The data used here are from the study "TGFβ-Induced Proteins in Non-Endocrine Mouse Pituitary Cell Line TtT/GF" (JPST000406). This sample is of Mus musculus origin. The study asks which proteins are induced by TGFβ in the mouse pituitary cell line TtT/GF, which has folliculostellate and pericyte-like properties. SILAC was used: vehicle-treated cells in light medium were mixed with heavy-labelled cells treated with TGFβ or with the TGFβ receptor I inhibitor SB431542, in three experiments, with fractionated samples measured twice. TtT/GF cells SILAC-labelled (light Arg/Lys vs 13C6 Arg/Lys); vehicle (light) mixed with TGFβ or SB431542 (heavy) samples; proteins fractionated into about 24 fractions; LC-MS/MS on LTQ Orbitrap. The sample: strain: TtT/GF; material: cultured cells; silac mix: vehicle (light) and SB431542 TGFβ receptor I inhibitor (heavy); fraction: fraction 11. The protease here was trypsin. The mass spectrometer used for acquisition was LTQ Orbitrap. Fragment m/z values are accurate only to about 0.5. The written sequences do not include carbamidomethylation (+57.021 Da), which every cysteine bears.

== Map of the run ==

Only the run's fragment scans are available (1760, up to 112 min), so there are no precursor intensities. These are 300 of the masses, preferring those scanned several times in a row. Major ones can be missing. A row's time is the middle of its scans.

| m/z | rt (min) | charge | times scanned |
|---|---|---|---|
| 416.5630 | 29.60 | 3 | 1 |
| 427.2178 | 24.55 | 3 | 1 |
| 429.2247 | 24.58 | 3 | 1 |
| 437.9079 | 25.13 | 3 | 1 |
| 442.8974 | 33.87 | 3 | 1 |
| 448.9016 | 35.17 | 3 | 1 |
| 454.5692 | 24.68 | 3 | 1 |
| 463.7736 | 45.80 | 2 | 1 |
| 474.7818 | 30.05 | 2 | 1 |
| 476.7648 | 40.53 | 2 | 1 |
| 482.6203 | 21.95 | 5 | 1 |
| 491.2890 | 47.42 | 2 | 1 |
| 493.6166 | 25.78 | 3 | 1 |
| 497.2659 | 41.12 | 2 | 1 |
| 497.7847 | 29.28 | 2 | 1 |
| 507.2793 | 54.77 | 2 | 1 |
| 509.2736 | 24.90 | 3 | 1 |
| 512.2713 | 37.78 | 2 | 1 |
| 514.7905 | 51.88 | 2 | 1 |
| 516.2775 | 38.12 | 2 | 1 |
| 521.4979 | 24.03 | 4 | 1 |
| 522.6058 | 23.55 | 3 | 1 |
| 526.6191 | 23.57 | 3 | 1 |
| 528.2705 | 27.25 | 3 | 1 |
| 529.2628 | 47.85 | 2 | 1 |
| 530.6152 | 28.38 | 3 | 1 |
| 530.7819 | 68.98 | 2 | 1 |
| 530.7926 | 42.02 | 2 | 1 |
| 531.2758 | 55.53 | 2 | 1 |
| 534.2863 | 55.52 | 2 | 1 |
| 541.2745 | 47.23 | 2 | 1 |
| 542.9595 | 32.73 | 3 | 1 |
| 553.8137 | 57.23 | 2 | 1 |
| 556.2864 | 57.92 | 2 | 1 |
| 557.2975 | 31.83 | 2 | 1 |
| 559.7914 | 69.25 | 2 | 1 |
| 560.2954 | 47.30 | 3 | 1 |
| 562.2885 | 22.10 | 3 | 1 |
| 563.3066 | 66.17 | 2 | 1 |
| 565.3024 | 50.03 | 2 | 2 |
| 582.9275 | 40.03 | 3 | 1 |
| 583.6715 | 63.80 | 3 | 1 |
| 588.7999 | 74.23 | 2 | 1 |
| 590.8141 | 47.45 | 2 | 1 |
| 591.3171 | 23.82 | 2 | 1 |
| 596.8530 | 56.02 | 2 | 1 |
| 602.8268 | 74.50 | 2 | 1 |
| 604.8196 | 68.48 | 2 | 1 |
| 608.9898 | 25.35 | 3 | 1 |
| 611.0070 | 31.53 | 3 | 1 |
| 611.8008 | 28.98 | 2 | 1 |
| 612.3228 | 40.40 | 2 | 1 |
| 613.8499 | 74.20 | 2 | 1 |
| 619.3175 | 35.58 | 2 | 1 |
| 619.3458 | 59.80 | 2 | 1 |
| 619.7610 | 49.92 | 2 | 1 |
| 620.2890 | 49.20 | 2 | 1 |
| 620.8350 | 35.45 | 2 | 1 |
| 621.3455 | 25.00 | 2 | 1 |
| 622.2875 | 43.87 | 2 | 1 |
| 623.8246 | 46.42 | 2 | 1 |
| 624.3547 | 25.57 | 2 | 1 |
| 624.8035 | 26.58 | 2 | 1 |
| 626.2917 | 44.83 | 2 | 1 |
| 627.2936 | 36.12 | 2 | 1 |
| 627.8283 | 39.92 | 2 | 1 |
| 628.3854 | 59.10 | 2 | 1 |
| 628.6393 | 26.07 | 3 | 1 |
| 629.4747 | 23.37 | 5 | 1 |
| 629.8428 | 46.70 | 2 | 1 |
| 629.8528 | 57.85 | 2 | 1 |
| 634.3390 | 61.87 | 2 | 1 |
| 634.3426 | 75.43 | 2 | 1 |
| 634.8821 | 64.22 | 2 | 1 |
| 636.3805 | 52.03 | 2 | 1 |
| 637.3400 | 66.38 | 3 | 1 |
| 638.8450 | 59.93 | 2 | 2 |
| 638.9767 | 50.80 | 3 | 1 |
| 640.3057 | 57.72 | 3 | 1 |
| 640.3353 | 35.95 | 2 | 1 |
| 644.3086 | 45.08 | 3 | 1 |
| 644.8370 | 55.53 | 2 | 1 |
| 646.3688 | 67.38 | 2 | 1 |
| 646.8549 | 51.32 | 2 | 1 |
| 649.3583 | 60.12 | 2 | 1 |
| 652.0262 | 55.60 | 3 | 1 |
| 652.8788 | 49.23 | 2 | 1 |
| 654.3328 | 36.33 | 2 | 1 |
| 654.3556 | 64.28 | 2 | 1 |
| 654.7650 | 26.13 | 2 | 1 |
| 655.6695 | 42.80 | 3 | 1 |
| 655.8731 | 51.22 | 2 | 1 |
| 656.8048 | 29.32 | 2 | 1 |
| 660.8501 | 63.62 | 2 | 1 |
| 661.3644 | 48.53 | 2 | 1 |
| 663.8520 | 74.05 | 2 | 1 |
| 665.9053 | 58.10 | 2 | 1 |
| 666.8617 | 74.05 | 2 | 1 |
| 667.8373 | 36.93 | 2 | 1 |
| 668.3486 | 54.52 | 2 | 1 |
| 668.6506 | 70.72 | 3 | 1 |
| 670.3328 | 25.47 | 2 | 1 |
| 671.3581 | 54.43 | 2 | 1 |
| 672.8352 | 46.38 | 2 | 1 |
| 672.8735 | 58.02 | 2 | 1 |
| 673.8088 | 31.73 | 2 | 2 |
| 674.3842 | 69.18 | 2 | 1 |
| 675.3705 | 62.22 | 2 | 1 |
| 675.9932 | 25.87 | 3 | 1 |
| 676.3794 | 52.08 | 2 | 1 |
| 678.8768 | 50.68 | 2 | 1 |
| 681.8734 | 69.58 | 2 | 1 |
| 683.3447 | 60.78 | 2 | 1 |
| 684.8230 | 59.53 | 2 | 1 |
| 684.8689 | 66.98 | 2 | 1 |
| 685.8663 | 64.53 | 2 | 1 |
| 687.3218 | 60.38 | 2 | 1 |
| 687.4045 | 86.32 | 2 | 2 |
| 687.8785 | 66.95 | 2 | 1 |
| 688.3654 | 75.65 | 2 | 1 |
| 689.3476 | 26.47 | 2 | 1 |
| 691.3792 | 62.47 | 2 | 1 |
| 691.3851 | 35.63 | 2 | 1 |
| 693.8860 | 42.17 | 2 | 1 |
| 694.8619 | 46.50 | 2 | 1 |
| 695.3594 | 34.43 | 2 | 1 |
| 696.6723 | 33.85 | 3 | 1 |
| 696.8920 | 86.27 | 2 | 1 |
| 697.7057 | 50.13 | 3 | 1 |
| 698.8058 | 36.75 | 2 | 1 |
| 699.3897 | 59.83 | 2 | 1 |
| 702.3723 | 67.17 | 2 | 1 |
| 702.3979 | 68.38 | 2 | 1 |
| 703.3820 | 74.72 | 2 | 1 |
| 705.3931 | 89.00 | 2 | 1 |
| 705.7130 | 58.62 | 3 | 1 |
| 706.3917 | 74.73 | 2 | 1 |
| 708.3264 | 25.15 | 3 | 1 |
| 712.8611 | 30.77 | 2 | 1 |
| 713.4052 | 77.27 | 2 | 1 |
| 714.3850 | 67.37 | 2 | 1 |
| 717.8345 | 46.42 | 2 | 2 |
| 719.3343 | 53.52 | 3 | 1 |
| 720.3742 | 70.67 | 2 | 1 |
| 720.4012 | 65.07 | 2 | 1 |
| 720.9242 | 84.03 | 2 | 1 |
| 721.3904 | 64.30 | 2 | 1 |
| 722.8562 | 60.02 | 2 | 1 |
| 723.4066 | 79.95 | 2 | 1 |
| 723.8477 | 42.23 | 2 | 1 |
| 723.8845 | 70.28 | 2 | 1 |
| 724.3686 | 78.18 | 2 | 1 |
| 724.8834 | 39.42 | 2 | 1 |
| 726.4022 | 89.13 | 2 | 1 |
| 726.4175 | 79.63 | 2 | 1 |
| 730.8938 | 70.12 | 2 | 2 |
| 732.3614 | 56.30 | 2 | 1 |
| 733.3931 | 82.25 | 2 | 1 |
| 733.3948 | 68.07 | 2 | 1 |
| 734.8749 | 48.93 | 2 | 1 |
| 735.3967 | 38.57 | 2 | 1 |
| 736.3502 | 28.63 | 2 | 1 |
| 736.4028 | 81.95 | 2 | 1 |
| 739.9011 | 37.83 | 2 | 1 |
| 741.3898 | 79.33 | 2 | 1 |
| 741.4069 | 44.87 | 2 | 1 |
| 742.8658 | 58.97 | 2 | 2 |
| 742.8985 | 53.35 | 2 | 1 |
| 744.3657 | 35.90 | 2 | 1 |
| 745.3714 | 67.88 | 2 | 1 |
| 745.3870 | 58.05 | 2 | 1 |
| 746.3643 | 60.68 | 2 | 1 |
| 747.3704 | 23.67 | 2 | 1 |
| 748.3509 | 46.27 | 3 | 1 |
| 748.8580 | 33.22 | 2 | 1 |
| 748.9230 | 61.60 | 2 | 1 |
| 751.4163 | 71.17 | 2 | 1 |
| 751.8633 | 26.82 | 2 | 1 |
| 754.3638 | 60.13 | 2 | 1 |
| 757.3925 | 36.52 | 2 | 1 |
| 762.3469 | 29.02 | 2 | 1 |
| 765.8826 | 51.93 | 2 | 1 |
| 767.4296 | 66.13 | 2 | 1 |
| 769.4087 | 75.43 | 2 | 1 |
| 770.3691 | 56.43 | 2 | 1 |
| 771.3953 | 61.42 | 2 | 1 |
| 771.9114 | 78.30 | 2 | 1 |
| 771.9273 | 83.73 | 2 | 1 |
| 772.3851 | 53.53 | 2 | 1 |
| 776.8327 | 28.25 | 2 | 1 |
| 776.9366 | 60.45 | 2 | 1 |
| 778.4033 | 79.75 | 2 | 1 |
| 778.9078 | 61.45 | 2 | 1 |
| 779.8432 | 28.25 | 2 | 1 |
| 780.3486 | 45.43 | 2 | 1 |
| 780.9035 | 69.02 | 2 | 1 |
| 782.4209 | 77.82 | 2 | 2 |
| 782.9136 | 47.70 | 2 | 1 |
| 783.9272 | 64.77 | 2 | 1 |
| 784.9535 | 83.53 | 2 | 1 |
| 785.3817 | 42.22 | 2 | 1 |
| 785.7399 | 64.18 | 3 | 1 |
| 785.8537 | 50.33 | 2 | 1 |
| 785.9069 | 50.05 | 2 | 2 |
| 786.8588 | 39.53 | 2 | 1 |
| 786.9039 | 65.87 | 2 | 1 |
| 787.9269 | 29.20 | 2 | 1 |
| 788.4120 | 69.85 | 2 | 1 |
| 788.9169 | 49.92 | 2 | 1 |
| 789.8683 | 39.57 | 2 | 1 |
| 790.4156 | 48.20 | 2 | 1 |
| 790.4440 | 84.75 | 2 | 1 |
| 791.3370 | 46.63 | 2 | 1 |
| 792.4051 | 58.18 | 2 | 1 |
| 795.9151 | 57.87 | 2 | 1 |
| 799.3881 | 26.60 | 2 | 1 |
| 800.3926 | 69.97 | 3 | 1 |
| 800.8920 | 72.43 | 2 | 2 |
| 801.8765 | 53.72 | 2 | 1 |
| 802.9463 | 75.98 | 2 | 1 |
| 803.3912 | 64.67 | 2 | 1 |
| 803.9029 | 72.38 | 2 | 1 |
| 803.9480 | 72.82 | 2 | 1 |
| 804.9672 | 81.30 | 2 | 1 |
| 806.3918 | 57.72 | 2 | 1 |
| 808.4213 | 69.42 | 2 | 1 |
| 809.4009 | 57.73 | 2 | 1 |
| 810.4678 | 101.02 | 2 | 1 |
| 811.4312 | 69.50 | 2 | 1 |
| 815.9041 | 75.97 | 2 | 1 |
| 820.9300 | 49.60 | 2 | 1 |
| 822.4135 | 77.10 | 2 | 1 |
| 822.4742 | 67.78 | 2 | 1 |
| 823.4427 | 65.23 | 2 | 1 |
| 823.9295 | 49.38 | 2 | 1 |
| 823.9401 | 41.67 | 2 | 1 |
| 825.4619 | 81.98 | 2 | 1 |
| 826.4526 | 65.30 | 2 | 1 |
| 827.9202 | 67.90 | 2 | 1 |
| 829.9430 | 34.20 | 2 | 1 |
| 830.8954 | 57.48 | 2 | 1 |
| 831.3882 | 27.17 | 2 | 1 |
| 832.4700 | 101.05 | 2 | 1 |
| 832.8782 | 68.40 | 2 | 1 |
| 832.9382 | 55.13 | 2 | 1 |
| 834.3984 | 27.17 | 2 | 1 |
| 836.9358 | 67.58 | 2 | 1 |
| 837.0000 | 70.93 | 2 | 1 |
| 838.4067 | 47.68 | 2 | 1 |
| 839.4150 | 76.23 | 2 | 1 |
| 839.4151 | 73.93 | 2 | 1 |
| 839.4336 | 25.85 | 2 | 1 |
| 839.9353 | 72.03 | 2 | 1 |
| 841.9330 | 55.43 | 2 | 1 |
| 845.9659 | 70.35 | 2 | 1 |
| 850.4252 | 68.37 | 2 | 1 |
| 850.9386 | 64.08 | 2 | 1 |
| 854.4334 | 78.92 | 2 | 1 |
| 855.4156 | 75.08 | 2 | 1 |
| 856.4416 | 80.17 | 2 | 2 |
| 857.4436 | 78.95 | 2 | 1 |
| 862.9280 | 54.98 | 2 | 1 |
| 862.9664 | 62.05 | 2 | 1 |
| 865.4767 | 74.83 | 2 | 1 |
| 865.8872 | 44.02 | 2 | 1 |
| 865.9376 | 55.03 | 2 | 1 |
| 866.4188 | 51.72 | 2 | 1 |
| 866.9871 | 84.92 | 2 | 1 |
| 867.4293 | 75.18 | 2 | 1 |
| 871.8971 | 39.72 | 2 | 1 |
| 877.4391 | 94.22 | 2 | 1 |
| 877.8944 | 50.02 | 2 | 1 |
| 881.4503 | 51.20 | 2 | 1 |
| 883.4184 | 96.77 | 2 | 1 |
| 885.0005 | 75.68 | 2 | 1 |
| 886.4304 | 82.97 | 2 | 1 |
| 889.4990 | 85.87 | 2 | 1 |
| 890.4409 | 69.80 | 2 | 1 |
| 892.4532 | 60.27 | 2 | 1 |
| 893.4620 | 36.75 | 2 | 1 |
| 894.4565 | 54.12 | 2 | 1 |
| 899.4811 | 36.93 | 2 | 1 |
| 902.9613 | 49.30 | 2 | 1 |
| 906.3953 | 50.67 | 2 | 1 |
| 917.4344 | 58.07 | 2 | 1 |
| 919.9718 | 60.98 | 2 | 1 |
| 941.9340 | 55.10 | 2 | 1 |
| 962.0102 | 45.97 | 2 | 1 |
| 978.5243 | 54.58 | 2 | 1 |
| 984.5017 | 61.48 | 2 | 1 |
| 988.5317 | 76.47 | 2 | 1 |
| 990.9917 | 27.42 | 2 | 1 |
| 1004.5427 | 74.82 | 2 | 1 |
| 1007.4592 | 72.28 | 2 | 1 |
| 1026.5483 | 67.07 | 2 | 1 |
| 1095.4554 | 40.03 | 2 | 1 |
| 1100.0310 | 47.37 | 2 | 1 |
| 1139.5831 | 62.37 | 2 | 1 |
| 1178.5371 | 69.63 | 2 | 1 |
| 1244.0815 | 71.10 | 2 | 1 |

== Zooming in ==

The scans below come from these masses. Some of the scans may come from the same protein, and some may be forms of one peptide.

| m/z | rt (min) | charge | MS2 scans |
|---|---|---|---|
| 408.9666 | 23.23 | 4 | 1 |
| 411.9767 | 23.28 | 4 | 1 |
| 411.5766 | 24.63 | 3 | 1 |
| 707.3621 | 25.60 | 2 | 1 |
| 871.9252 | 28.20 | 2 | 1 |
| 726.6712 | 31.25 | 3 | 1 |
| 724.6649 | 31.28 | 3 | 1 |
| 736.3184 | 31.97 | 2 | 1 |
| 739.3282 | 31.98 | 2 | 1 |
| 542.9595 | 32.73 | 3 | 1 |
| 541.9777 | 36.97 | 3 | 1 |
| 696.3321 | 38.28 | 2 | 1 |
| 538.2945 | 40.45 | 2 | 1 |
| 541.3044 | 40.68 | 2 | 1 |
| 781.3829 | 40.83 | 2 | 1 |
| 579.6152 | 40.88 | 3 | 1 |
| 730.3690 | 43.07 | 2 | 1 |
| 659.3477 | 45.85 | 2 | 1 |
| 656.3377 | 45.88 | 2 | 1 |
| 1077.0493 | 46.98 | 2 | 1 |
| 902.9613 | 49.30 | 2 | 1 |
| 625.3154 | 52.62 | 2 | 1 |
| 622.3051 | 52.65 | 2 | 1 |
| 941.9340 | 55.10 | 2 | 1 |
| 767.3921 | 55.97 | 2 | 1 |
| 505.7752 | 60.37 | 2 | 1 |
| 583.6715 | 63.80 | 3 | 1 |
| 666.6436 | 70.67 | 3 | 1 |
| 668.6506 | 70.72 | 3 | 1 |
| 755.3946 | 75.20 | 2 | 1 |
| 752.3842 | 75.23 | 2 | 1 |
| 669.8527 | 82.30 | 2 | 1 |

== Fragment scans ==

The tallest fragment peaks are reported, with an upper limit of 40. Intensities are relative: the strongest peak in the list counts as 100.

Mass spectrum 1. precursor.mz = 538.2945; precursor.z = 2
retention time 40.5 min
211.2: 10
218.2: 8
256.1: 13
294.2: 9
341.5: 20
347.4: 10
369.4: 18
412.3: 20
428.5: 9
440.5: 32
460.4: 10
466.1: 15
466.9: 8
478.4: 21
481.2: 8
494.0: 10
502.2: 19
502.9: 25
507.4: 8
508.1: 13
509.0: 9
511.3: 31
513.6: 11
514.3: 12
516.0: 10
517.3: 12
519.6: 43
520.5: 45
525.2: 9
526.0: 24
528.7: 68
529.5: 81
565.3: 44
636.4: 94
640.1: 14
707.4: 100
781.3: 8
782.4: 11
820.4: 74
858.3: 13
Identified fragments:
218.2	y2 +AK
347.4	y3 +E
478.4	y4 +M
565.3	y5 +S
636.4	y6 +A
707.4	y7 +A
820.4	y8 +L
256.1	b3 +VGV
369.4	b4 +L
440.5	b5 +A
511.3	b6 +A
858.3	b9 +SME
460.4	y9^2+ or y4-H2O
529.5	prec-H2O^2+
Best match: VGVLAASMEAK
Confidence: secure, 99%
From: LIM domain and actin-binding protein 1 (Lima1, Q9ERG0)

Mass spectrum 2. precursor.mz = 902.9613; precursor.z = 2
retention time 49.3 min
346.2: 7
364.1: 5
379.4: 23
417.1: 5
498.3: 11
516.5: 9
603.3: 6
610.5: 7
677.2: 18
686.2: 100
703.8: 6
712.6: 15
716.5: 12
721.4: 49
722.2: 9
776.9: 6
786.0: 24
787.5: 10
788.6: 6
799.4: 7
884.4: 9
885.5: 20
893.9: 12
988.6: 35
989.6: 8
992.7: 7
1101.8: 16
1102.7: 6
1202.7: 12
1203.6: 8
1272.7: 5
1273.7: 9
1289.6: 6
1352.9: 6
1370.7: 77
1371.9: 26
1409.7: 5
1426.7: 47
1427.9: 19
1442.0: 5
Identified fragments:
379.4	y3 +PEK(+6)
516.5	y4 +H
716.5	y6 +SL
787.5	y7 +A
988.6	y9 +NS
1101.8	y10 +I
1202.7	y11 +T
1273.7	y12 +A
1370.7	y13 +P
686.2	y13^2+
1442.0	y14 +A
721.4	y14^2+
786.0	y15^2+ +E
364.1	b3 +SFE
603.3	b6 +APA
1289.6	b13
1426.7	b14 +H
498.3	y4-H2O
1352.9	y13-H2O
677.2	y13-H2O^2+
712.6	y14-H2O^2+
776.9	y15-H2O^2+
346.2	b3-H2O
417.1	b4-H2O
799.4	b8-H2O
1272.7	b13-NH3
1409.7	b14-NH3
893.9	prec-H2O^2+
788.6	y7 13C
989.6	y9 13C
1102.7	y10 13C
1203.6	y11 13C
1371.9	y13 13C
Best match: SFEAPATINSASLHPEK(+6)
Confidence: secure, 99%
From: Serine-threonine kinase receptor-associated protein (Strap, Q9Z1Z2)

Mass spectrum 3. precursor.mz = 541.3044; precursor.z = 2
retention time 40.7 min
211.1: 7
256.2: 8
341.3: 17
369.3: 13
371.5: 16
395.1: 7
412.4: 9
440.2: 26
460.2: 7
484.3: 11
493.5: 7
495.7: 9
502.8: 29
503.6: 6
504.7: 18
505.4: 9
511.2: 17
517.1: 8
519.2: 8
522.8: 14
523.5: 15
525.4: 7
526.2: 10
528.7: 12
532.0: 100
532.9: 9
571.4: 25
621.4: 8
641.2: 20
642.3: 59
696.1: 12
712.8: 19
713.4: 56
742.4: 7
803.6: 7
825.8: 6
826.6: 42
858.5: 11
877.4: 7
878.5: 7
Compared with scan 1, the neutral mass is about 6.02 Da heavier. Recurring here: that scan's b3, b4, b5, b6 and b9. Shifted by that mass: scan 1's y4 to 484.3, y5 to 571.4, y6 to 642.3, y7 to 713.4, y8 to 826.6.
Identified fragments:
484.3	y4
571.4	y5 +S
642.3	y6 +A
713.4	y7 +A
826.6	y8 +L
256.2	b3 +VGV
369.3	b4 +L
440.2	b5 +A
511.2	b6 +A
858.5	b9 +SME
341.3	a4
412.4	a5
532.0	prec-H2O^2+
Best match: VGVLAASMEAK(+6)
Confidence: secure, 99%
From: LIM domain and actin-binding protein 1 (Lima1, Q9ERG0)

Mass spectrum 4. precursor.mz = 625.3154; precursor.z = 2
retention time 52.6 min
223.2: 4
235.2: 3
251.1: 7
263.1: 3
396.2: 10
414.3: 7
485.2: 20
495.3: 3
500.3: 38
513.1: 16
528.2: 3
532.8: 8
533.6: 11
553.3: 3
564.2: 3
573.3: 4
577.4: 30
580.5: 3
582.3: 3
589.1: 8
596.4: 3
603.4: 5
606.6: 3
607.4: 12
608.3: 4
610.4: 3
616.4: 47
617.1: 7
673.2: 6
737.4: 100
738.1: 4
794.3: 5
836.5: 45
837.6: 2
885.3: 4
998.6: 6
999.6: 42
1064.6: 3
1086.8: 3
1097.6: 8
Identified fragments:
577.4	y5
737.4	y6 +C
836.5	y7 +V
999.6	y8 +Y
500.3	y8^2+
1086.8	y9 +S
251.1	b2 +YS
414.3	b3 +Y
513.1	b4 +V
673.2	b5 +C
885.3	b7 +PD
998.6	b8 +L
1097.6	b9 +V
235.2	y2-NH3
396.2	b3-H2O
495.3	b4-H2O
223.2	a2
485.2	a4
616.4	prec-H2O^2+
837.6	y7 13C
Best match: YSYVCPDLVK(+6)
Confidence: secure, 99%
From: Actin-related protein 3 (Actr3, Q99JY9)

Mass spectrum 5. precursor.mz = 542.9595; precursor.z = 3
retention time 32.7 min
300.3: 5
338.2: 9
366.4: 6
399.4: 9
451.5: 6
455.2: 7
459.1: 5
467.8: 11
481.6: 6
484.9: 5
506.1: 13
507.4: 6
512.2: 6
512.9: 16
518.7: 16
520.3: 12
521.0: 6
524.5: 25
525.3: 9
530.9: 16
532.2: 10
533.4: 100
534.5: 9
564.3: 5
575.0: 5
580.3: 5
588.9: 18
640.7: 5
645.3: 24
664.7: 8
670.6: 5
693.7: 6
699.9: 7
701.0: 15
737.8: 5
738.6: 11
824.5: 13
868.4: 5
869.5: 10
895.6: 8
Identified fragments:
338.2	y3 +GQK(+6)
451.5	y4 +I
693.7	y6 +EL
895.6	y8 +SD
512.9	y9^2+ +E
664.7	y12^2+ +VFG
300.3	b2 +R(+6)H
399.4	b3 +V
467.8	b8^2+
588.9	b10^2+ +EL
645.3	b11^2+ +I
Best match: R(+6)HVFGESDELIGQK(+6)
Confidence: secure, 99%
From: Triosephosphate isomerase (Tpi1, P17751)

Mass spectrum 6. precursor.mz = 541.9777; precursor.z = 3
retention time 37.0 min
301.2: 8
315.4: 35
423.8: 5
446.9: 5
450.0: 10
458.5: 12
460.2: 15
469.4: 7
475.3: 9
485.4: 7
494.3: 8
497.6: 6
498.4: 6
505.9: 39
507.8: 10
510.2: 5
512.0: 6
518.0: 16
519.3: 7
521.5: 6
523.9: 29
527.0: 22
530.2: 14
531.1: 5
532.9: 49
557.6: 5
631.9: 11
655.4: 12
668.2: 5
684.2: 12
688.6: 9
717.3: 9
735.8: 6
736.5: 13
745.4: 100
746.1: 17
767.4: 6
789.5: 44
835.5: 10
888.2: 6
Identified fragments:
315.4	y2 +K(+6)R(+6)
688.6	y5 +EED
789.5	y6 +T
631.9	y10^2+
717.3	y12^2+ +VA
745.4	y13^2+ +G
475.3	b5
736.5	b7 +NF
835.5	b8 +V
655.4	b12^2+
458.5	b5-NH3
Best match: K(+6)GVAINFVTEEDK(+6)R(+6)
Confidence: secure, 99%
From: Eukaryotic initiation factor 4A-II (Eif4a2, P10630)

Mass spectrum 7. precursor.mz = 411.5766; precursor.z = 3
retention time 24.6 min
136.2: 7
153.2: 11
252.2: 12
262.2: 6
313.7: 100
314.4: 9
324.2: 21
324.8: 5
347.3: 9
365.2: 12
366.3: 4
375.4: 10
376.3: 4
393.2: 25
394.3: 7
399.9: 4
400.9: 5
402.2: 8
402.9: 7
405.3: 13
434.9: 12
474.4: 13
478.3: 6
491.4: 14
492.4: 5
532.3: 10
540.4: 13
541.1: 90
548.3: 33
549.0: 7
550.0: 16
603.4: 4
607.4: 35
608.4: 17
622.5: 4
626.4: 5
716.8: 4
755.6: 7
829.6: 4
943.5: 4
Identified fragments:
153.2	y1 +K(+6)
626.4	y5
313.7	y5^2+
755.6	y6 +E
491.4	y8^2+ +LI
548.3	y9^2+ +N
252.2	b2 +HN
478.3	b4 +LI
607.4	b5 +E
541.1	b9^2+
136.2	y1-NH3
474.4	b8-H2O^2+
347.3	y3-H2O or b3-H2O
365.2	y3 or b3
434.9	y7^2+ or b7^2+
608.4	b5 13C
Best match: HNLIEVR(+6)PDK(+6)
Confidence: secure, 99%
From: Sulfide:quinone oxidoreductase, mitochondrial (Sqor, Q9R112)

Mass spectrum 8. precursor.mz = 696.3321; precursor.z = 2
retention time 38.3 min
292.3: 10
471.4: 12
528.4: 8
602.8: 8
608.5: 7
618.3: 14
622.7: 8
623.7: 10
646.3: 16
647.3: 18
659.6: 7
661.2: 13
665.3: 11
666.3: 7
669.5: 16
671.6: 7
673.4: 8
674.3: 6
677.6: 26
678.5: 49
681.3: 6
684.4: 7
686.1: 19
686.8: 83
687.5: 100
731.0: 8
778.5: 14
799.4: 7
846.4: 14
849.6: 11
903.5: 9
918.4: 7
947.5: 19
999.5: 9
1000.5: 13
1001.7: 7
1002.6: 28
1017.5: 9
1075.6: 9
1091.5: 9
Identified fragments:
471.4	y4
618.3	y5 +F
846.4	y7 +DL
947.5	y8 +T
1075.6	y9 +Q
608.5	y11-H2O^2+
903.5	b9-H2O
687.5	prec-H2O^2+
Best match: TGGTQTDLFTCGK(+6)
Confidence: secure, 99%
From: Transcription elongation factor A protein 1 (Tcea1, P10711)

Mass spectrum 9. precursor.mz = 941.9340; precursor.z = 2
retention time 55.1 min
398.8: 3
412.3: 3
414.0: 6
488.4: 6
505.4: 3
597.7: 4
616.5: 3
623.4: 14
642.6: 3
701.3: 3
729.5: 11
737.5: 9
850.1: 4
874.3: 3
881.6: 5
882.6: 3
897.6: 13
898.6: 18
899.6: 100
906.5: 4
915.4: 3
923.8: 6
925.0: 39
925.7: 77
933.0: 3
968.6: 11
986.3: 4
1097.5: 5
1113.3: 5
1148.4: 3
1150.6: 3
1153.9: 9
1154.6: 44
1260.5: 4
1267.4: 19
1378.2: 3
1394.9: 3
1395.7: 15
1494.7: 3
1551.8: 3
Identified fragments:
412.3	y3 +ACR(+6)
623.4	y5 +PN
737.5	y6 +N
1097.5	y9 +EAC
1154.6	y10 +G
1267.4	y11 +I
1395.7	y12 +Q
1494.7	y13 +V
1551.8	y14 +G
850.1	y15^2+ +F
488.4	b5
616.5	b6 +Q
729.5	b7 +I
915.4	b9 +GE
1260.5	b12 +ACN
897.6	y7 or b9-H2O
898.6	b9-NH3 or y16^2+
968.6	y8 or b10-H2O
933.0	prec-H2O^2+
Best match: SPFGVQIGEACNPNACR(+6)
Confidence: secure, 99%
From: Filamin-B (Flnb, Q80X90)

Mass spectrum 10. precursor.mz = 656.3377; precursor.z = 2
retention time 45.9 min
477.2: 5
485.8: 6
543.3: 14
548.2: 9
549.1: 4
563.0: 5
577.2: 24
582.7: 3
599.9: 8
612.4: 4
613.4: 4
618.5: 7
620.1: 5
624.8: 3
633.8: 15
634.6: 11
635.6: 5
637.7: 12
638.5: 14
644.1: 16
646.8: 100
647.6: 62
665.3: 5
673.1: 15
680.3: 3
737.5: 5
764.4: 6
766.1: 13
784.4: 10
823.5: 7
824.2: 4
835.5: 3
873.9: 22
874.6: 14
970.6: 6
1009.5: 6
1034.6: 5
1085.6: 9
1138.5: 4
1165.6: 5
Identified fragments:
477.2	y4
548.2	y5 +A
784.4	y7 +HV
970.6	y8 +W
485.8	y8^2+
1085.6	y9 +D
543.3	y9^2+
599.9	y10^2+ +L
665.3	b5
764.4	b6 +V
835.5	b7 +A
1165.6	b10 +NTD
646.8	prec-H2O^2+
Best match: ILDWHVANTDK
Confidence: secure, 99%
From: Transaldolase (Taldo1, Q93092)

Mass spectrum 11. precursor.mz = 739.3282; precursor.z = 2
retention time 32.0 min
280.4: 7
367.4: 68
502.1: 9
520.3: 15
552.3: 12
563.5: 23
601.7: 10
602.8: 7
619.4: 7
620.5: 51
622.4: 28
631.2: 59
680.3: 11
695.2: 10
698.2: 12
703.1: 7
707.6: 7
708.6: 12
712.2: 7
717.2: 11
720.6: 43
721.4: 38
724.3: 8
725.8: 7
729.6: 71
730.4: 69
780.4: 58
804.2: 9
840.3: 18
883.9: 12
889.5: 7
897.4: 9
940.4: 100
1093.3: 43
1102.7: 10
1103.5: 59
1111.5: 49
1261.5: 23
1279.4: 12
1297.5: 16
Identified fragments:
280.4	y2 +VR(+6)
367.4	y3 +S
563.5	y5 +PV
620.5	y6 +G
780.4	y7 +C
940.4	y8 +C
1103.5	y9 +Y
552.3	y9^2+
1261.5	y11 +GT
631.2	y11^2+
698.2	b6
1111.5	b10
1297.5	b12 +SV
622.4	y11-H2O^2+
520.3	b5-H2O
680.3	b6-H2O
840.3	b7-H2O
897.4	b8-H2O
1093.3	b10-H2O
Best match: SEGTYCCGPVSVR(+6)
Confidence: secure, 99%
From: Protein-glutamine gamma-glutamyltransferase 2 (Tgm2, P21981)

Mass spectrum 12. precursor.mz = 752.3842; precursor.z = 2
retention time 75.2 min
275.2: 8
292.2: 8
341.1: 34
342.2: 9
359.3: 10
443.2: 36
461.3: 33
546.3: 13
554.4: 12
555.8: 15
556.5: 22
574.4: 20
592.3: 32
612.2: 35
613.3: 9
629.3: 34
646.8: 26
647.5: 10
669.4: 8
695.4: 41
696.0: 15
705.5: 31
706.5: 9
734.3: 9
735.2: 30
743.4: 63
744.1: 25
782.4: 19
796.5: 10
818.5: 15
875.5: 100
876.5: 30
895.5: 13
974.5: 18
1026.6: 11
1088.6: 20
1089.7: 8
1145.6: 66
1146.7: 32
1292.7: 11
Identified fragments:
275.2	y3 +AGK
461.3	y5 +GE
592.3	y6 +M
705.5	y7 +L
818.5	y8 +L
875.5	y9 +G
974.5	y10 +V
1088.6	y11 +N
1145.6	y12 +G
1292.7	y13 +F
646.8	y13^2+
695.4	y14^2+ +P
359.3	b3 +NPF
629.3	b6 +GNV
574.4	y6-H2O
341.1	b3-H2O
669.4	b7-NH3
782.4	b8-NH3
895.5	b9-NH3
1026.6	b10-NH3
743.4	prec-H2O^2+
706.5	y7 13C
876.5	y9 13C
1089.7	y11 13C
1146.7	y12 13C
Best match: NPFGNVGLLMGEAGK
Confidence: secure, 99%
From: Very long-chain specific acyl-CoA dehydrogenase, mitochondrial (Acadvl, P50544)

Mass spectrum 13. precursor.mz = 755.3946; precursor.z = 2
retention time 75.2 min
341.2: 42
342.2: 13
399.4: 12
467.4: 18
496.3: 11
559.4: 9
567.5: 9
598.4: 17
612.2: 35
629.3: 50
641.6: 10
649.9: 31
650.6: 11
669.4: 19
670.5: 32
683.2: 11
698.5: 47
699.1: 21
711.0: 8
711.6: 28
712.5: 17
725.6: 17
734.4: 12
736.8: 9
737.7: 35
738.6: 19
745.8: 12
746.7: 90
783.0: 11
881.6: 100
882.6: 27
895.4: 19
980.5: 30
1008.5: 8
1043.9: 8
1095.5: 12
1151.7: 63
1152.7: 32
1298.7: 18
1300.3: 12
Relative to scan 12, the neutral mass is about 6.02 Da heavier. The peaks in common include scan 12's b6. Moved by the same mass: scan 12's y5 to 467.4, y6 to 598.4, y7 to 711.6, y9 to 881.6, y10 to 980.5.
Identified fragments:
467.4	y5
598.4	y6 +M
711.6	y7 +L
881.6	y9 +GL
980.5	y10 +V
1151.7	y12 +GN
1298.7	y13 +F
649.9	y13^2+
698.5	y14^2+ +P
629.3	b6
567.5	y12-H2O^2+
341.2	b3-H2O
399.4	b4-NH3
612.2	b6-NH3
669.4	b7-NH3
895.4	b9-NH3
746.7	prec-H2O^2+
712.5	y7 13C
882.6	y9 13C
1152.7	y12 13C
Best match: NPFGNVGLLMGEAGK(+6)
Confidence: secure, 99%
From: Very long-chain specific acyl-CoA dehydrogenase, mitochondrial (Acadvl, P50544)

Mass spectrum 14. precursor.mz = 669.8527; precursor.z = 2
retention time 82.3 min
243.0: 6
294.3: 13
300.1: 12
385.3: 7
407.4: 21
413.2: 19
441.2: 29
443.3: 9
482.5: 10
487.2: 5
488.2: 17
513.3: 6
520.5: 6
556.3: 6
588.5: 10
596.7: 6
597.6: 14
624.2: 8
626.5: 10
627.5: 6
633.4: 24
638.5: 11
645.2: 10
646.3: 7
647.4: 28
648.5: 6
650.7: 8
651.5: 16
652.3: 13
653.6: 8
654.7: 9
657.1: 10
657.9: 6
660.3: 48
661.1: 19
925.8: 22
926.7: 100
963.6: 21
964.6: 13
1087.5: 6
Identified fragments:
443.3	y3 +MMR(+6)
556.3	y4 +I
926.7	y7 +PSW
520.5	y8^2+ +L
300.1	b3 +LGE
413.2	b4 +L
294.3	y2-H2O
385.3	a4
Best match: LGELPSWIMMR(+6)
Confidence: secure, 99%
From: ATP synthase F(0) complex subunit f, mitochondrial (Atp5mf, P56135)

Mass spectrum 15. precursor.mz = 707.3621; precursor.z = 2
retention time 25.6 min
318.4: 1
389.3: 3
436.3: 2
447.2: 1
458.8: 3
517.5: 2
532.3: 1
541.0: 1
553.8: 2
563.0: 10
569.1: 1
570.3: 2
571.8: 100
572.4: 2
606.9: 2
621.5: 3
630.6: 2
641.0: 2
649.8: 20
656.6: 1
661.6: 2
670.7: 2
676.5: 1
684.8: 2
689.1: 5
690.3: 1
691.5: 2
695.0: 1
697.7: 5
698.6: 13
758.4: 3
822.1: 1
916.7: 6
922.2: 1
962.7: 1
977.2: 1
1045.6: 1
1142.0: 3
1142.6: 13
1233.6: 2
Identified fragments:
389.3	y3 +AHR(+6)
517.5	y4 +Q
758.4	y6 +QL
916.7	y8 +GT
458.8	y8^2+
1142.6	y10 +PE
571.8	y10^2+
621.5	y11^2+ +V
649.8	y12^2+ +G
1233.6	b12
563.0	y10-H2O^2+
698.6	prec-H2O^2+
Best match: DGVPEGTQLQAHR(+6)
Confidence: secure, 99%
From: Y-box-binding protein 3 (Ybx3, Q9JKB3)

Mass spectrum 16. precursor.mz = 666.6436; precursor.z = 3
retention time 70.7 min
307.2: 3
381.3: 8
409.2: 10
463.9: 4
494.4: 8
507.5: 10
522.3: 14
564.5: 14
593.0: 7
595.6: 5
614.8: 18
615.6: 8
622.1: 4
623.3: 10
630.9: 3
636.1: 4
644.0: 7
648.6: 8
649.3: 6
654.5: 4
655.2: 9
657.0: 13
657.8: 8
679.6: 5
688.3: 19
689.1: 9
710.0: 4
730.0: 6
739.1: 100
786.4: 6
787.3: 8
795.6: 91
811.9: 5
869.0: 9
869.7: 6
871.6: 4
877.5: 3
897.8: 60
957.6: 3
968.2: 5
Identified fragments:
787.3	y7
507.5	y9^2+ +PE
564.5	y10^2+ +N
614.8	y11^2+ +T
688.3	y12^2+ +F
739.1	y13^2+ +T
795.6	y14^2+ +I
869.0	y15^2+ +F
897.8	y16^2+ +G
409.2	b4
522.3	b5 +I
623.3	b6 +T
871.6	b8 +FT
Best match: GFGFITFTNPEHASDAMR
Confidence: secure, 99%
From: RNA-binding protein 3 (Rbm3, O89086)

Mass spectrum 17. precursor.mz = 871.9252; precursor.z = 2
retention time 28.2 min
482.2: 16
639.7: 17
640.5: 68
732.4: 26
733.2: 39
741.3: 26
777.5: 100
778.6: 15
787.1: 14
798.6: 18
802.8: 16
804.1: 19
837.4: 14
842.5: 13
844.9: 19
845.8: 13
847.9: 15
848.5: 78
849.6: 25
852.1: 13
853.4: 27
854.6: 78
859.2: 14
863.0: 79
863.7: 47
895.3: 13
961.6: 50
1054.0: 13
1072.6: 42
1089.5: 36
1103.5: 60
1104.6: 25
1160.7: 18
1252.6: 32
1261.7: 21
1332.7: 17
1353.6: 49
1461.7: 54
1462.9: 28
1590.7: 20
Identified fragments:
482.2	y4
640.5	y6 +GT
777.5	y7 +H
848.5	y8 +A
961.6	y9 +L
1089.5	y10 +Q
1252.6	y11 +Y
1353.6	y12 +T
798.6	y14^2+ +NQ
895.3	b7
1103.5	b9 +AH
1160.7	b10 +G
1261.7	b11 +T
1332.7	b12 +A
1461.7	b13 +E
1590.7	b14 +E
863.0	prec-H2O^2+
778.6	y7 13C
849.6	y8 13C
1104.6	b9 13C
1462.9	b13 13C
Best match: FNQTYQLAHGTAEEK(+6)
Confidence: secure, 99%
From: Tubulin--tyrosine ligase-like protein 12 (Ttll12, Q3UDE2)

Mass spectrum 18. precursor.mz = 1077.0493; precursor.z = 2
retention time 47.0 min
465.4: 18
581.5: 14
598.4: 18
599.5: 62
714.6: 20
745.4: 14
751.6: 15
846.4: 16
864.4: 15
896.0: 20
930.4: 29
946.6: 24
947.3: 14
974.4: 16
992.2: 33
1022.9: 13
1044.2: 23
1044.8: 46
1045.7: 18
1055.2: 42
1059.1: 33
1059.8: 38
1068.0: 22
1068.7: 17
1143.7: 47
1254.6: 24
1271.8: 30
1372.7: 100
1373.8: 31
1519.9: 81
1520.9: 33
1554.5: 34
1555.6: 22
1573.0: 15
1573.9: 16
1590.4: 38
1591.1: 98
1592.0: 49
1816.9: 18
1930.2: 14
Identified fragments:
465.4	y5
599.5	y6 +K(+6)
714.6	y7 +D
930.4	y9 +SE
1044.8	y10 +N
1143.7	y11 +V
1271.8	y12 +Q
1372.7	y13 +T
1519.9	y14 +F
1591.1	y15 +A
896.0	y17^2+ +TV
946.6	y18^2+ +T
1816.9	b17
581.5	y6-H2O
1254.6	y12-NH3
751.6	y14-H2O^2+
1573.9	y15-NH3
864.4	b8-H2O
1068.0	prec-H2O^2+
1045.7	y10 13C
1373.8	y13 13C
1520.9	y14 13C
1592.0	y15 13C
Best match: TCTTVAFTQVNSEDK(+6)GALAK(+6)
Confidence: secure, 99%
From: Large ribosomal subunit protein eL8 (Rpl7a, P12970)

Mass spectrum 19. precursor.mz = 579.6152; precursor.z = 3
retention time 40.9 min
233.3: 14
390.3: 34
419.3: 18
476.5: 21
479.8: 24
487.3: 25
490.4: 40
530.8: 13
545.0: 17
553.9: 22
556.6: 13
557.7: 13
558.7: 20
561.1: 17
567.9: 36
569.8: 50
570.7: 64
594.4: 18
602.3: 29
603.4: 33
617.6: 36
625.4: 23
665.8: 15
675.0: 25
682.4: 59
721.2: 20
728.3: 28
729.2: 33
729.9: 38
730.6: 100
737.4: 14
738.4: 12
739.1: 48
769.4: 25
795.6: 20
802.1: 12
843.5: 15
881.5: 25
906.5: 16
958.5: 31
Identified fragments:
490.4	y4
603.4	y5 +L
617.6	y11^2+
675.0	y12^2+ +D
739.1	y13^2+ +Q
795.6	y14^2+ +L
530.8	y14^3+
567.9	b10^2+
558.7	b10-H2O^2+
233.3	a2
419.3	y3 or y7^2+
Best match: FLQDHGSDSFLAEHK(+6)
Confidence: secure, 99%
From: Peptidyl-prolyl cis-trans isomerase FKBP3 (Fkbp3, Q62446)

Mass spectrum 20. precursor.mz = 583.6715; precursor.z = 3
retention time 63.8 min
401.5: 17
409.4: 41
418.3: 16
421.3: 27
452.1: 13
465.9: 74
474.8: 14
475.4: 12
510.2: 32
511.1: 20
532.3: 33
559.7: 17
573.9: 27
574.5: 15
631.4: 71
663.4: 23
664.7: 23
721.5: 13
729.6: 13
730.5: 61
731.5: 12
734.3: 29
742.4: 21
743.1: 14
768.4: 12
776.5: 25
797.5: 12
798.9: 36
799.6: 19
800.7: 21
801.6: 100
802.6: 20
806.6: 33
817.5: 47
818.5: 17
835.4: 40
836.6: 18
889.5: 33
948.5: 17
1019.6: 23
Identified fragments:
532.3	y4
631.4	y5 +V
730.5	y6 +V
801.6	y7 +A
401.5	y7^2+
721.5	y13^2+
806.6	y15^2+ +GL
421.3	b4
835.4	b8
418.3	b8^2+
948.5	b9 +I
474.8	b9^2+
1019.6	b10 +A
510.2	b10^2+
742.4	b14^2+
798.9	b15^2+ +I
797.5	y15-H2O^2+
817.5	b8-H2O
409.4	b8-H2O^2+
465.9	b9-H2O^2+
731.5	y6 13C
802.6	y7 13C
818.5	b8-H2O 13C
836.6	b8 13C
Best match: HGLLPSETIAVVEHIK(+6)
Confidence: secure, 99%
From: Pyridoxal phosphate homeostasis protein (Plpbp, Q9Z2Y8)

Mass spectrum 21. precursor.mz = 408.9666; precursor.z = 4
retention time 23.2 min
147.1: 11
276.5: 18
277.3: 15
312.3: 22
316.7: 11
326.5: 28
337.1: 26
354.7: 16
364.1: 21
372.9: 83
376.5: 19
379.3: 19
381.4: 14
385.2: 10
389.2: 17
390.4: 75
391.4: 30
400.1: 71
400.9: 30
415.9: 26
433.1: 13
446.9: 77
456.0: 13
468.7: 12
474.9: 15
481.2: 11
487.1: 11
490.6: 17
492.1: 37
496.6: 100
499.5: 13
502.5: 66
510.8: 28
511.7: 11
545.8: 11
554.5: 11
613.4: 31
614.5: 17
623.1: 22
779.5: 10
Identified fragments:
147.1	y1 +K
389.2	y3 +IE
613.4	y5 +SH
492.1	y9^2+
499.5	y13^3+
326.5	b5^2+
354.7	b6^2+ +G
779.5	b7 +A
390.4	b7^2+
446.9	b8^2+ +L
510.8	b9^2+ +Q
554.5	b10^2+ +S
623.1	b11^2+ +H
415.9	b11^3+
496.6	b13^3+ +IE
381.4	b7-H2O^2+
Best match: HREEVGALQSHIEK
Confidence: secure, 99%
From: GRIP and coiled-coil domain-containing protein 1 (Gcc1, Q9D4H2)

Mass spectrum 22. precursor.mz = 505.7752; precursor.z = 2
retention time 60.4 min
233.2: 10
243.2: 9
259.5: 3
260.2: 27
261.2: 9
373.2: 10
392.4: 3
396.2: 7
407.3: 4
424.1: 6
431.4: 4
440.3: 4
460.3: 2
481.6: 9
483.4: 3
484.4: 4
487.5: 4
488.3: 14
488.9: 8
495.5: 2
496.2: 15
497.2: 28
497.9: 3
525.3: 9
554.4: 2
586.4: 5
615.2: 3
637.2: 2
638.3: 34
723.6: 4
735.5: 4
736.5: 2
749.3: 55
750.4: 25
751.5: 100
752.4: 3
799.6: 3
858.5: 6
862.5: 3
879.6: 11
Identified fragments:
396.2	y3 +GWK(+6)
525.3	y4 +E
638.3	y5 +L
751.5	y6 +I
879.6	y7 +Q
440.3	y7^2+
260.2	b2 +MQ
373.2	b3 +I
615.2	b5 +LE
858.5	b7 +GW
862.5	y7-NH3
243.2	b2-NH3
752.4	y6 13C
Best match: MQILEGWK(+6)
Confidence: secure, 99%
From: NAD(P)H dehydrogenase [quinone] 1 (Nqo1, Q64669)

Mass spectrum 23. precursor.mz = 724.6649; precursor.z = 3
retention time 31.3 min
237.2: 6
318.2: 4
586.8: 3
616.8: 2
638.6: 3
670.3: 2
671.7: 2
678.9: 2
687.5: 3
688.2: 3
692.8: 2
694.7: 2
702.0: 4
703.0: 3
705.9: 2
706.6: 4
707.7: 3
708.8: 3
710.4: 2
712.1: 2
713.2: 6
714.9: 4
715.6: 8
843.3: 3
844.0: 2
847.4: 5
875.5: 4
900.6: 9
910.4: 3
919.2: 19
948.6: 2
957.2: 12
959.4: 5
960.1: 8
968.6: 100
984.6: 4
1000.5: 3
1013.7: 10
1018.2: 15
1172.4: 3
Identified fragments:
687.5	y6
847.4	y7 +C
984.6	y8 +H
586.8	y10^2+ +ST
875.5	y15^2+
919.2	y16^2+ +S
968.6	y17^2+ +V
1018.2	y18^2+ +V
237.2	b2 +HV
670.3	b6
1000.5	b9 +SQD
843.3	b15^2+
900.6	b16^2+ +N
957.2	b17^2+ +L
1013.7	b18^2+ +L
959.4	y17-H2O^2+
318.2	b3-H2O
Best match: HVVSCSSQDSTHCAENLLK
Confidence: secure, 99%
From: DNA repair protein XRCC1 (Xrcc1, Q60596)

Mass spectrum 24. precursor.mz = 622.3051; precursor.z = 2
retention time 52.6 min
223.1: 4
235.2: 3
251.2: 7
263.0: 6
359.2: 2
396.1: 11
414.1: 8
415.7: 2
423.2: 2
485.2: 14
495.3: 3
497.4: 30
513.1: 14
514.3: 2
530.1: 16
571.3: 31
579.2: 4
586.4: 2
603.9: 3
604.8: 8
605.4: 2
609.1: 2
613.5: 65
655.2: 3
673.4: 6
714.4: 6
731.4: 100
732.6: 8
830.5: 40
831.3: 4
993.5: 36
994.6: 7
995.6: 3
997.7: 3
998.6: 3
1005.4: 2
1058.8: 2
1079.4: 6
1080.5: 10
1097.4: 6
Compared with scan 4, the neutral mass is about 6.02 Da lighter. Recurring here: scan 4's b2, b3, b4, b5 and b9. Moved by the same mass, divided by the ion's charge: that scan's y5 to 571.3, y6 to 731.4, y7 to 830.5, y8 to 993.5, y8^2+ to 497.4.
Identified fragments:
359.2	y3 +LVK
571.3	y5 +PD
731.4	y6 +C
830.5	y7 +V
415.7	y7^2+
993.5	y8 +Y
497.4	y8^2+
1080.5	y9 +S
251.2	b2 +YS
414.1	b3 +Y
513.1	b4 +V
673.4	b5 +C
1097.4	b9
714.4	y6-NH3
396.1	b3-H2O
495.3	b4-H2O
655.2	b5-H2O
1079.4	b9-H2O
223.1	a2
485.2	a4
613.5	prec-H2O^2+
514.3	b4 13C
732.6	y6 13C
831.3	y7 13C
994.6	y8 13C
Best match: YSYVCPDLVK
Confidence: secure, 99%
From: Actin-related protein 3 (Actr3, Q99JY9)

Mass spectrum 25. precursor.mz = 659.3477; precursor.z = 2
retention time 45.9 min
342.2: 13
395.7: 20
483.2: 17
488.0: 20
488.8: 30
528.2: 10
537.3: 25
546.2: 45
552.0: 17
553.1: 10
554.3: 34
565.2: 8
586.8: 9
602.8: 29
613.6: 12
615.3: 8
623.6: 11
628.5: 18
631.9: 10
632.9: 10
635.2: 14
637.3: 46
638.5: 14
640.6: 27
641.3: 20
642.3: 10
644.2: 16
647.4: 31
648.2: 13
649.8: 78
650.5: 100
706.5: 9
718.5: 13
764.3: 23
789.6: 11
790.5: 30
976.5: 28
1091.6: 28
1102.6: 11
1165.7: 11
Against scan 10, the neutral mass is about 6.02 Da heavier. The peaks in common include scan 10's b6 and b10. Moved by the same mass, divided by the ion's charge: scan 10's y4 to 483.2, y5 to 554.3, y7 to 790.5, y8 to 976.5, y8^2+ to 488.8.
Identified fragments:
483.2	y4
554.3	y5 +A
790.5	y7 +HV
395.7	y7^2+
976.5	y8 +W
488.8	y8^2+
1091.6	y9 +D
546.2	y9^2+
602.8	y10^2+ +L
342.2	b3 +ILD
528.2	b4 +W
764.3	b6 +HV
1165.7	b10
647.4	b5-H2O
537.3	y5-NH3 or y9-H2O^2+
650.5	prec-H2O^2+
648.2	b5-H2O 13C
Best match: ILDWHVANTDK(+6)
Confidence: secure, 99%
From: Transaldolase (Taldo1, Q93092)

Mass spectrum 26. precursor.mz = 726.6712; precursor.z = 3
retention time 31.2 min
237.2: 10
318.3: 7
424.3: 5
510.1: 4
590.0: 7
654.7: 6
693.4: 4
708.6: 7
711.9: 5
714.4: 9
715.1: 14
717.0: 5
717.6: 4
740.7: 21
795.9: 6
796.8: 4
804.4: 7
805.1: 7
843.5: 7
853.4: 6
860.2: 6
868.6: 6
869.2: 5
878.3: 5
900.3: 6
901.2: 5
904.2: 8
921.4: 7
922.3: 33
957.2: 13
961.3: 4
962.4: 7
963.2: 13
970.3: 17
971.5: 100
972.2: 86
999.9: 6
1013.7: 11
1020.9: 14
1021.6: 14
Compared with scan 23, the neutral mass is about 6.02 Da heavier. Shared peaks include scan 23's b2, b15^2+, b16^2+, b17^2+ and b18^2+. Shifted by that mass, divided by the ion's charge: that scan's y6 to 693.4, y7 to 853.4, y10^2+ to 590.0, y16^2+ to 922.3, y17^2+ to 971.5.
Identified fragments:
693.4	y6
853.4	y7 +C
590.0	y10^2+ +STH
922.3	y16^2+
971.5	y17^2+ +V
1020.9	y18^2+ +V
237.2	b2 +HV
843.5	b15^2+
900.3	b16^2+ +N
957.2	b17^2+ +L
1013.7	b18^2+ +L
318.3	b3-H2O
Best match: HVVSCSSQDSTHCAENLLK(+6)
Confidence: secure, 99%
From: DNA repair protein XRCC1 (Xrcc1, Q60596)

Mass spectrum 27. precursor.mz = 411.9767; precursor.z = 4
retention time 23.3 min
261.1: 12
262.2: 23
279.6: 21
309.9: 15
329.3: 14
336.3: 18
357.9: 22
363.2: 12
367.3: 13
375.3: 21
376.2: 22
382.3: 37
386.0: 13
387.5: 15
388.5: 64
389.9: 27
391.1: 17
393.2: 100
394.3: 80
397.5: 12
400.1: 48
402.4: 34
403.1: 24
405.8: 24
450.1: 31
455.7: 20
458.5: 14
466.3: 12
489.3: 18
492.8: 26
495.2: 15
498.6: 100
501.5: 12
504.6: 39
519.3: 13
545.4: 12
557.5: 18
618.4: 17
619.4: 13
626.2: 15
Identified fragments:
466.3	y8^2+
279.6	b4^2+
329.3	b5^2+ +V
393.2	b7^2+ +GA
450.1	b8^2+ +L
557.5	b10^2+ +QS
626.2	b11^2+ +H
498.6	b13^3+ +IE
Best match: HR(+6)EEVGALQSHIEK(+6)
Confidence: probable, 95%
From: GRIP and coiled-coil domain-containing protein 1 (Gcc1, Q9D4H2)

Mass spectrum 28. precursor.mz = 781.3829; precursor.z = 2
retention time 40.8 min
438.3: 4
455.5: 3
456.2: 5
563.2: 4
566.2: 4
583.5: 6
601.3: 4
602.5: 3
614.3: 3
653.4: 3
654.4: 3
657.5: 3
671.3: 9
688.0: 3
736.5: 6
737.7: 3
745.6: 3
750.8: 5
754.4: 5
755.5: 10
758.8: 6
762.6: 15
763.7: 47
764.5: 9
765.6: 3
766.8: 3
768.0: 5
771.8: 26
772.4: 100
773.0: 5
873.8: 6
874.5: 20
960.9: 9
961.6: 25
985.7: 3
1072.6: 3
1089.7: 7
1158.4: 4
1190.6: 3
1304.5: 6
Identified fragments:
614.3	y5
874.5	y7 +PY
961.6	y8 +S
1089.7	y9 +Q
1190.6	y10 +T
601.3	b5
1072.6	y9-NH3
456.2	b4-NH3
671.3	b6-NH3
772.4	prec-H2O^2+
Best match: QENTQSPYNLAYK(+6)
Confidence: secure, 99%
From: Renin receptor (Atp6ap2, Q9CYN9)

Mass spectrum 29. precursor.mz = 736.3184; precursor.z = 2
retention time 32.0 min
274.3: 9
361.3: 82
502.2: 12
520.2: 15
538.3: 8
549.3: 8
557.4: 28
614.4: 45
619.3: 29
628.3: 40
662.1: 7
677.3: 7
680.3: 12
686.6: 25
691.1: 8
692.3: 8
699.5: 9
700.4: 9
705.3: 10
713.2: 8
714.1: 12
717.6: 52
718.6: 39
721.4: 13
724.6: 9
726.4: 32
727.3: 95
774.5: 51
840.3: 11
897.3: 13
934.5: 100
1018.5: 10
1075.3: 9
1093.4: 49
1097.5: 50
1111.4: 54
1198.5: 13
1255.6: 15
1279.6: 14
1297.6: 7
Compared with scan 11, the neutral mass is about 6.02 Da lighter. Shared peaks include that scan's b10 and b12. Shifted by that mass: that scan's y2 to 274.3, y3 to 361.3, y5 to 557.4, y6 to 614.4, y7 to 774.5.
Identified fragments:
274.3	y2 +VR
361.3	y3 +S
557.4	y5 +PV
614.4	y6 +G
774.5	y7 +C
934.5	y8 +C
1097.5	y9 +Y
549.3	y9^2+
1255.6	y11 +GT
628.3	y11^2+
538.3	b5
1111.4	b10
1198.5	b11 +S
1297.6	b12 +V
619.3	y11-H2O^2+
520.2	b5-H2O
680.3	b6-H2O
840.3	b7-H2O
897.3	b8-H2O
1093.4	b10-H2O
1279.6	b12-H2O
727.3	prec-H2O^2+
Best match: SEGTYCCGPVSVR
Confidence: secure, 99%
From: Protein-glutamine gamma-glutamyltransferase 2 (Tgm2, P21981)

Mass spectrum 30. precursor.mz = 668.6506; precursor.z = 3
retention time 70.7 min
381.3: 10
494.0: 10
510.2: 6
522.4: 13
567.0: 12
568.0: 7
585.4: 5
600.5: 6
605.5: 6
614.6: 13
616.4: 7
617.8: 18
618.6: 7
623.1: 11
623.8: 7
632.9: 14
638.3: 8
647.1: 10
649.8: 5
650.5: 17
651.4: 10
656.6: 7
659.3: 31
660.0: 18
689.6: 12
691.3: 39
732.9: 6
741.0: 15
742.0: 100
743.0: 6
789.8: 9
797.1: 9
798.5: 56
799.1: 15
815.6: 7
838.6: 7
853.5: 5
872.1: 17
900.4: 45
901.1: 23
Relative to scan 16, the neutral mass is about 6.02 Da heavier. Shared peaks include scan 16's b5. Shifted by that mass, divided by the ion's charge: scan 16's y9^2+ to 510.2, y11^2+ to 617.8, y12^2+ to 691.3, y13^2+ to 742.0, y14^2+ to 798.5.
Identified fragments:
585.4	y5
510.2	y9^2+
617.8	y11^2+ +TN
691.3	y12^2+ +F
742.0	y13^2+ +T
798.5	y14^2+ +I
872.1	y15^2+ +F
900.4	y16^2+ +G
649.8	y17^3+ +F
522.4	b5
638.3	y6-H2O
732.9	y13-H2O^2+
853.5	b8-H2O
Best match: GFGFITFTNPEHASDAMR(+6)
Confidence: secure, 99%
From: RNA-binding protein 3 (Rbm3, O89086)

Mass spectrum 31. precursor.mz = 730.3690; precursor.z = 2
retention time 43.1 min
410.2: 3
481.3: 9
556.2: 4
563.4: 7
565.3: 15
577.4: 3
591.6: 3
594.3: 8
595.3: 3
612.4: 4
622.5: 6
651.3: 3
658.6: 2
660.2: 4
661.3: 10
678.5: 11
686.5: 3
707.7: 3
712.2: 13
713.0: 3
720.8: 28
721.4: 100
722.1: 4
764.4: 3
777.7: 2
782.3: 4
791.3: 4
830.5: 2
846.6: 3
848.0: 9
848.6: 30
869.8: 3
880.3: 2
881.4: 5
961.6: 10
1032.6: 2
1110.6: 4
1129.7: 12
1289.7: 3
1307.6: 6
Identified fragments:
563.4	y4
678.5	y5 +D
848.6	y7 +GI
961.6	y8 +L
1032.6	y9 +A
1129.7	y10 +P
565.3	y10^2+
622.5	y11^2+ +N
612.4	b6
782.3	b8 +GI
1307.6	b12
661.3	y5-NH3
830.5	y7-H2O
410.2	b4-H2O
481.3	b5-H2O
594.3	b6-H2O
651.3	b7-H2O
764.4	b8-H2O
1289.7	b12-H2O
721.4	prec-H2O^2+
Best match: ESNPALGIDCLHK(+6)
Confidence: secure, 99%
From: T-complex protein 1 subunit epsilon (Cct5, P80316)

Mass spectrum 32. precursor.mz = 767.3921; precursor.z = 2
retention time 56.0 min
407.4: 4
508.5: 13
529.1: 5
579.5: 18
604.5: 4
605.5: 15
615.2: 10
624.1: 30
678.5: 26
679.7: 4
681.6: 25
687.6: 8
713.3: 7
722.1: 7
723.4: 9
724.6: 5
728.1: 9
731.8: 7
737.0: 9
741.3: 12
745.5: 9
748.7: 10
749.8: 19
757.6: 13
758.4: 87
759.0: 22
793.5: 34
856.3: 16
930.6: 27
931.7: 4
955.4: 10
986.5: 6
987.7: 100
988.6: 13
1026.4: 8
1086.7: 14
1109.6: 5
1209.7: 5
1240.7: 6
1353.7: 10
Identified fragments:
407.4	y3 +LLR(+6)
508.5	y4 +T
579.5	y5 +A
678.5	y6 +V
793.5	y7 +D
930.6	y8 +H
987.7	y9 +G
1086.7	y10 +V
624.1	y11^2+ +C
681.6	y12^2+ +D
731.8	y13^2+ +T
741.3	b7
856.3	b8 +D
955.4	b9 +V
1026.4	b10 +A
1240.7	b12 +TL
1353.7	b13 +L
529.1	b5-H2O
1109.6	b11-H2O
713.3	a7
758.4	prec-H2O^2+
931.7	y8 13C
988.6	y9 13C
Best match: ATDCVGHDVATLLR(+6)
Confidence: secure, 99%
From: Hexokinase-1 (Hk1, P17710)

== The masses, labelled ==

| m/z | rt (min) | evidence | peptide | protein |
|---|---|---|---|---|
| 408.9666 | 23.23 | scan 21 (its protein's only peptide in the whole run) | HREEVGALQSHIEK | Gcc1 (rests on one peptide) |
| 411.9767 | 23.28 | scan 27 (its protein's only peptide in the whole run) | HR(+6)EEVGALQSHIEK(+6) | Gcc1 (rests on one peptide) |
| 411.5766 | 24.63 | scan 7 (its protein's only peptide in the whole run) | HNLIEVR(+6)PDK(+6) | Sqor (rests on one peptide) |
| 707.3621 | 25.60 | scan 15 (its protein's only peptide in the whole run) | DGVPEGTQLQAHR(+6) | Ybx3 (rests on one peptide) |
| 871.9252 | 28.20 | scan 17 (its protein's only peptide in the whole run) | FNQTYQLAHGTAEEK(+6) | Ttll12 (rests on one peptide) |
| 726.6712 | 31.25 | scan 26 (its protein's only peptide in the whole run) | HVVSCSSQDSTHCAENLLK(+6) | Xrcc1 (rests on one peptide) |
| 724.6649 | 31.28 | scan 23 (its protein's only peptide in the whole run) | HVVSCSSQDSTHCAENLLK | Xrcc1 (rests on one peptide) |
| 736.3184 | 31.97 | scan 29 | SEGTYCCGPVSVR | Tgm2 |
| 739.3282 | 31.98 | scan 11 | SEGTYCCGPVSVR(+6) | Tgm2 |
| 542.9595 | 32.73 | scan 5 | R(+6)HVFGESDELIGQK(+6) | Tpi1 |
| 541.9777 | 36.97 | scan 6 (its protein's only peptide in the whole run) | K(+6)GVAINFVTEEDK(+6)R(+6) | Eif4a2 (rests on one peptide) |
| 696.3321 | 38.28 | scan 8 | TGGTQTDLFTCGK(+6) | Tcea1 |
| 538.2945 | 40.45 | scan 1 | VGVLAASMEAK | Lima1 |
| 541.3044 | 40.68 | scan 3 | VGVLAASMEAK(+6) | Lima1 |
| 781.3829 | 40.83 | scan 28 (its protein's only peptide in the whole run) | QENTQSPYNLAYK(+6) | Atp6ap2 (rests on one peptide) |
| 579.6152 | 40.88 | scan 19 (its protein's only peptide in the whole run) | FLQDHGSDSFLAEHK(+6) | Fkbp3 (rests on one peptide) |
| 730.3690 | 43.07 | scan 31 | ESNPALGIDCLHK(+6) | Cct5 |
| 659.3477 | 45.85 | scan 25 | ILDWHVANTDK(+6) | Taldo1 |
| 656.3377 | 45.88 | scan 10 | ILDWHVANTDK | Taldo1 |
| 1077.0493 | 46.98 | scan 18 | TCTTVAFTQVNSEDK(+6)GALAK(+6) | Rpl7a |
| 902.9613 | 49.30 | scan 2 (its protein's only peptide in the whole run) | SFEAPATINSASLHPEK(+6) | Strap (rests on one peptide) |
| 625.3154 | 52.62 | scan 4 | YSYVCPDLVK(+6) | Actr3 |
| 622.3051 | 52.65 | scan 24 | YSYVCPDLVK | Actr3 |
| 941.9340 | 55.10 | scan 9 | SPFGVQIGEACNPNACR(+6) | Flnb |
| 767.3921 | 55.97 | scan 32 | ATDCVGHDVATLLR(+6) | Hk1 |
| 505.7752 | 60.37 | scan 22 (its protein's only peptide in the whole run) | MQILEGWK(+6) | Nqo1 (rests on one peptide) |
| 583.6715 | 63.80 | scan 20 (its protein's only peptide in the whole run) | HGLLPSETIAVVEHIK(+6) | Plpbp (rests on one peptide) |
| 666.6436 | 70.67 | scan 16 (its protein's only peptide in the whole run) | GFGFITFTNPEHASDAMR | Rbm3 (rests on one peptide) |
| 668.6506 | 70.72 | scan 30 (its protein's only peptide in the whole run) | GFGFITFTNPEHASDAMR(+6) | Rbm3 (rests on one peptide) |
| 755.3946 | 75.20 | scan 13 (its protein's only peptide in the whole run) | NPFGNVGLLMGEAGK(+6) | Acadvl (rests on one peptide) |
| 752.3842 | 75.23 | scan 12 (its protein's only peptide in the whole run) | NPFGNVGLLMGEAGK | Acadvl (rests on one peptide) |
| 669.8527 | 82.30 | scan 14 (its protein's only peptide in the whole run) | LGELPSWIMMR(+6) | Atp5mf (rests on one peptide) |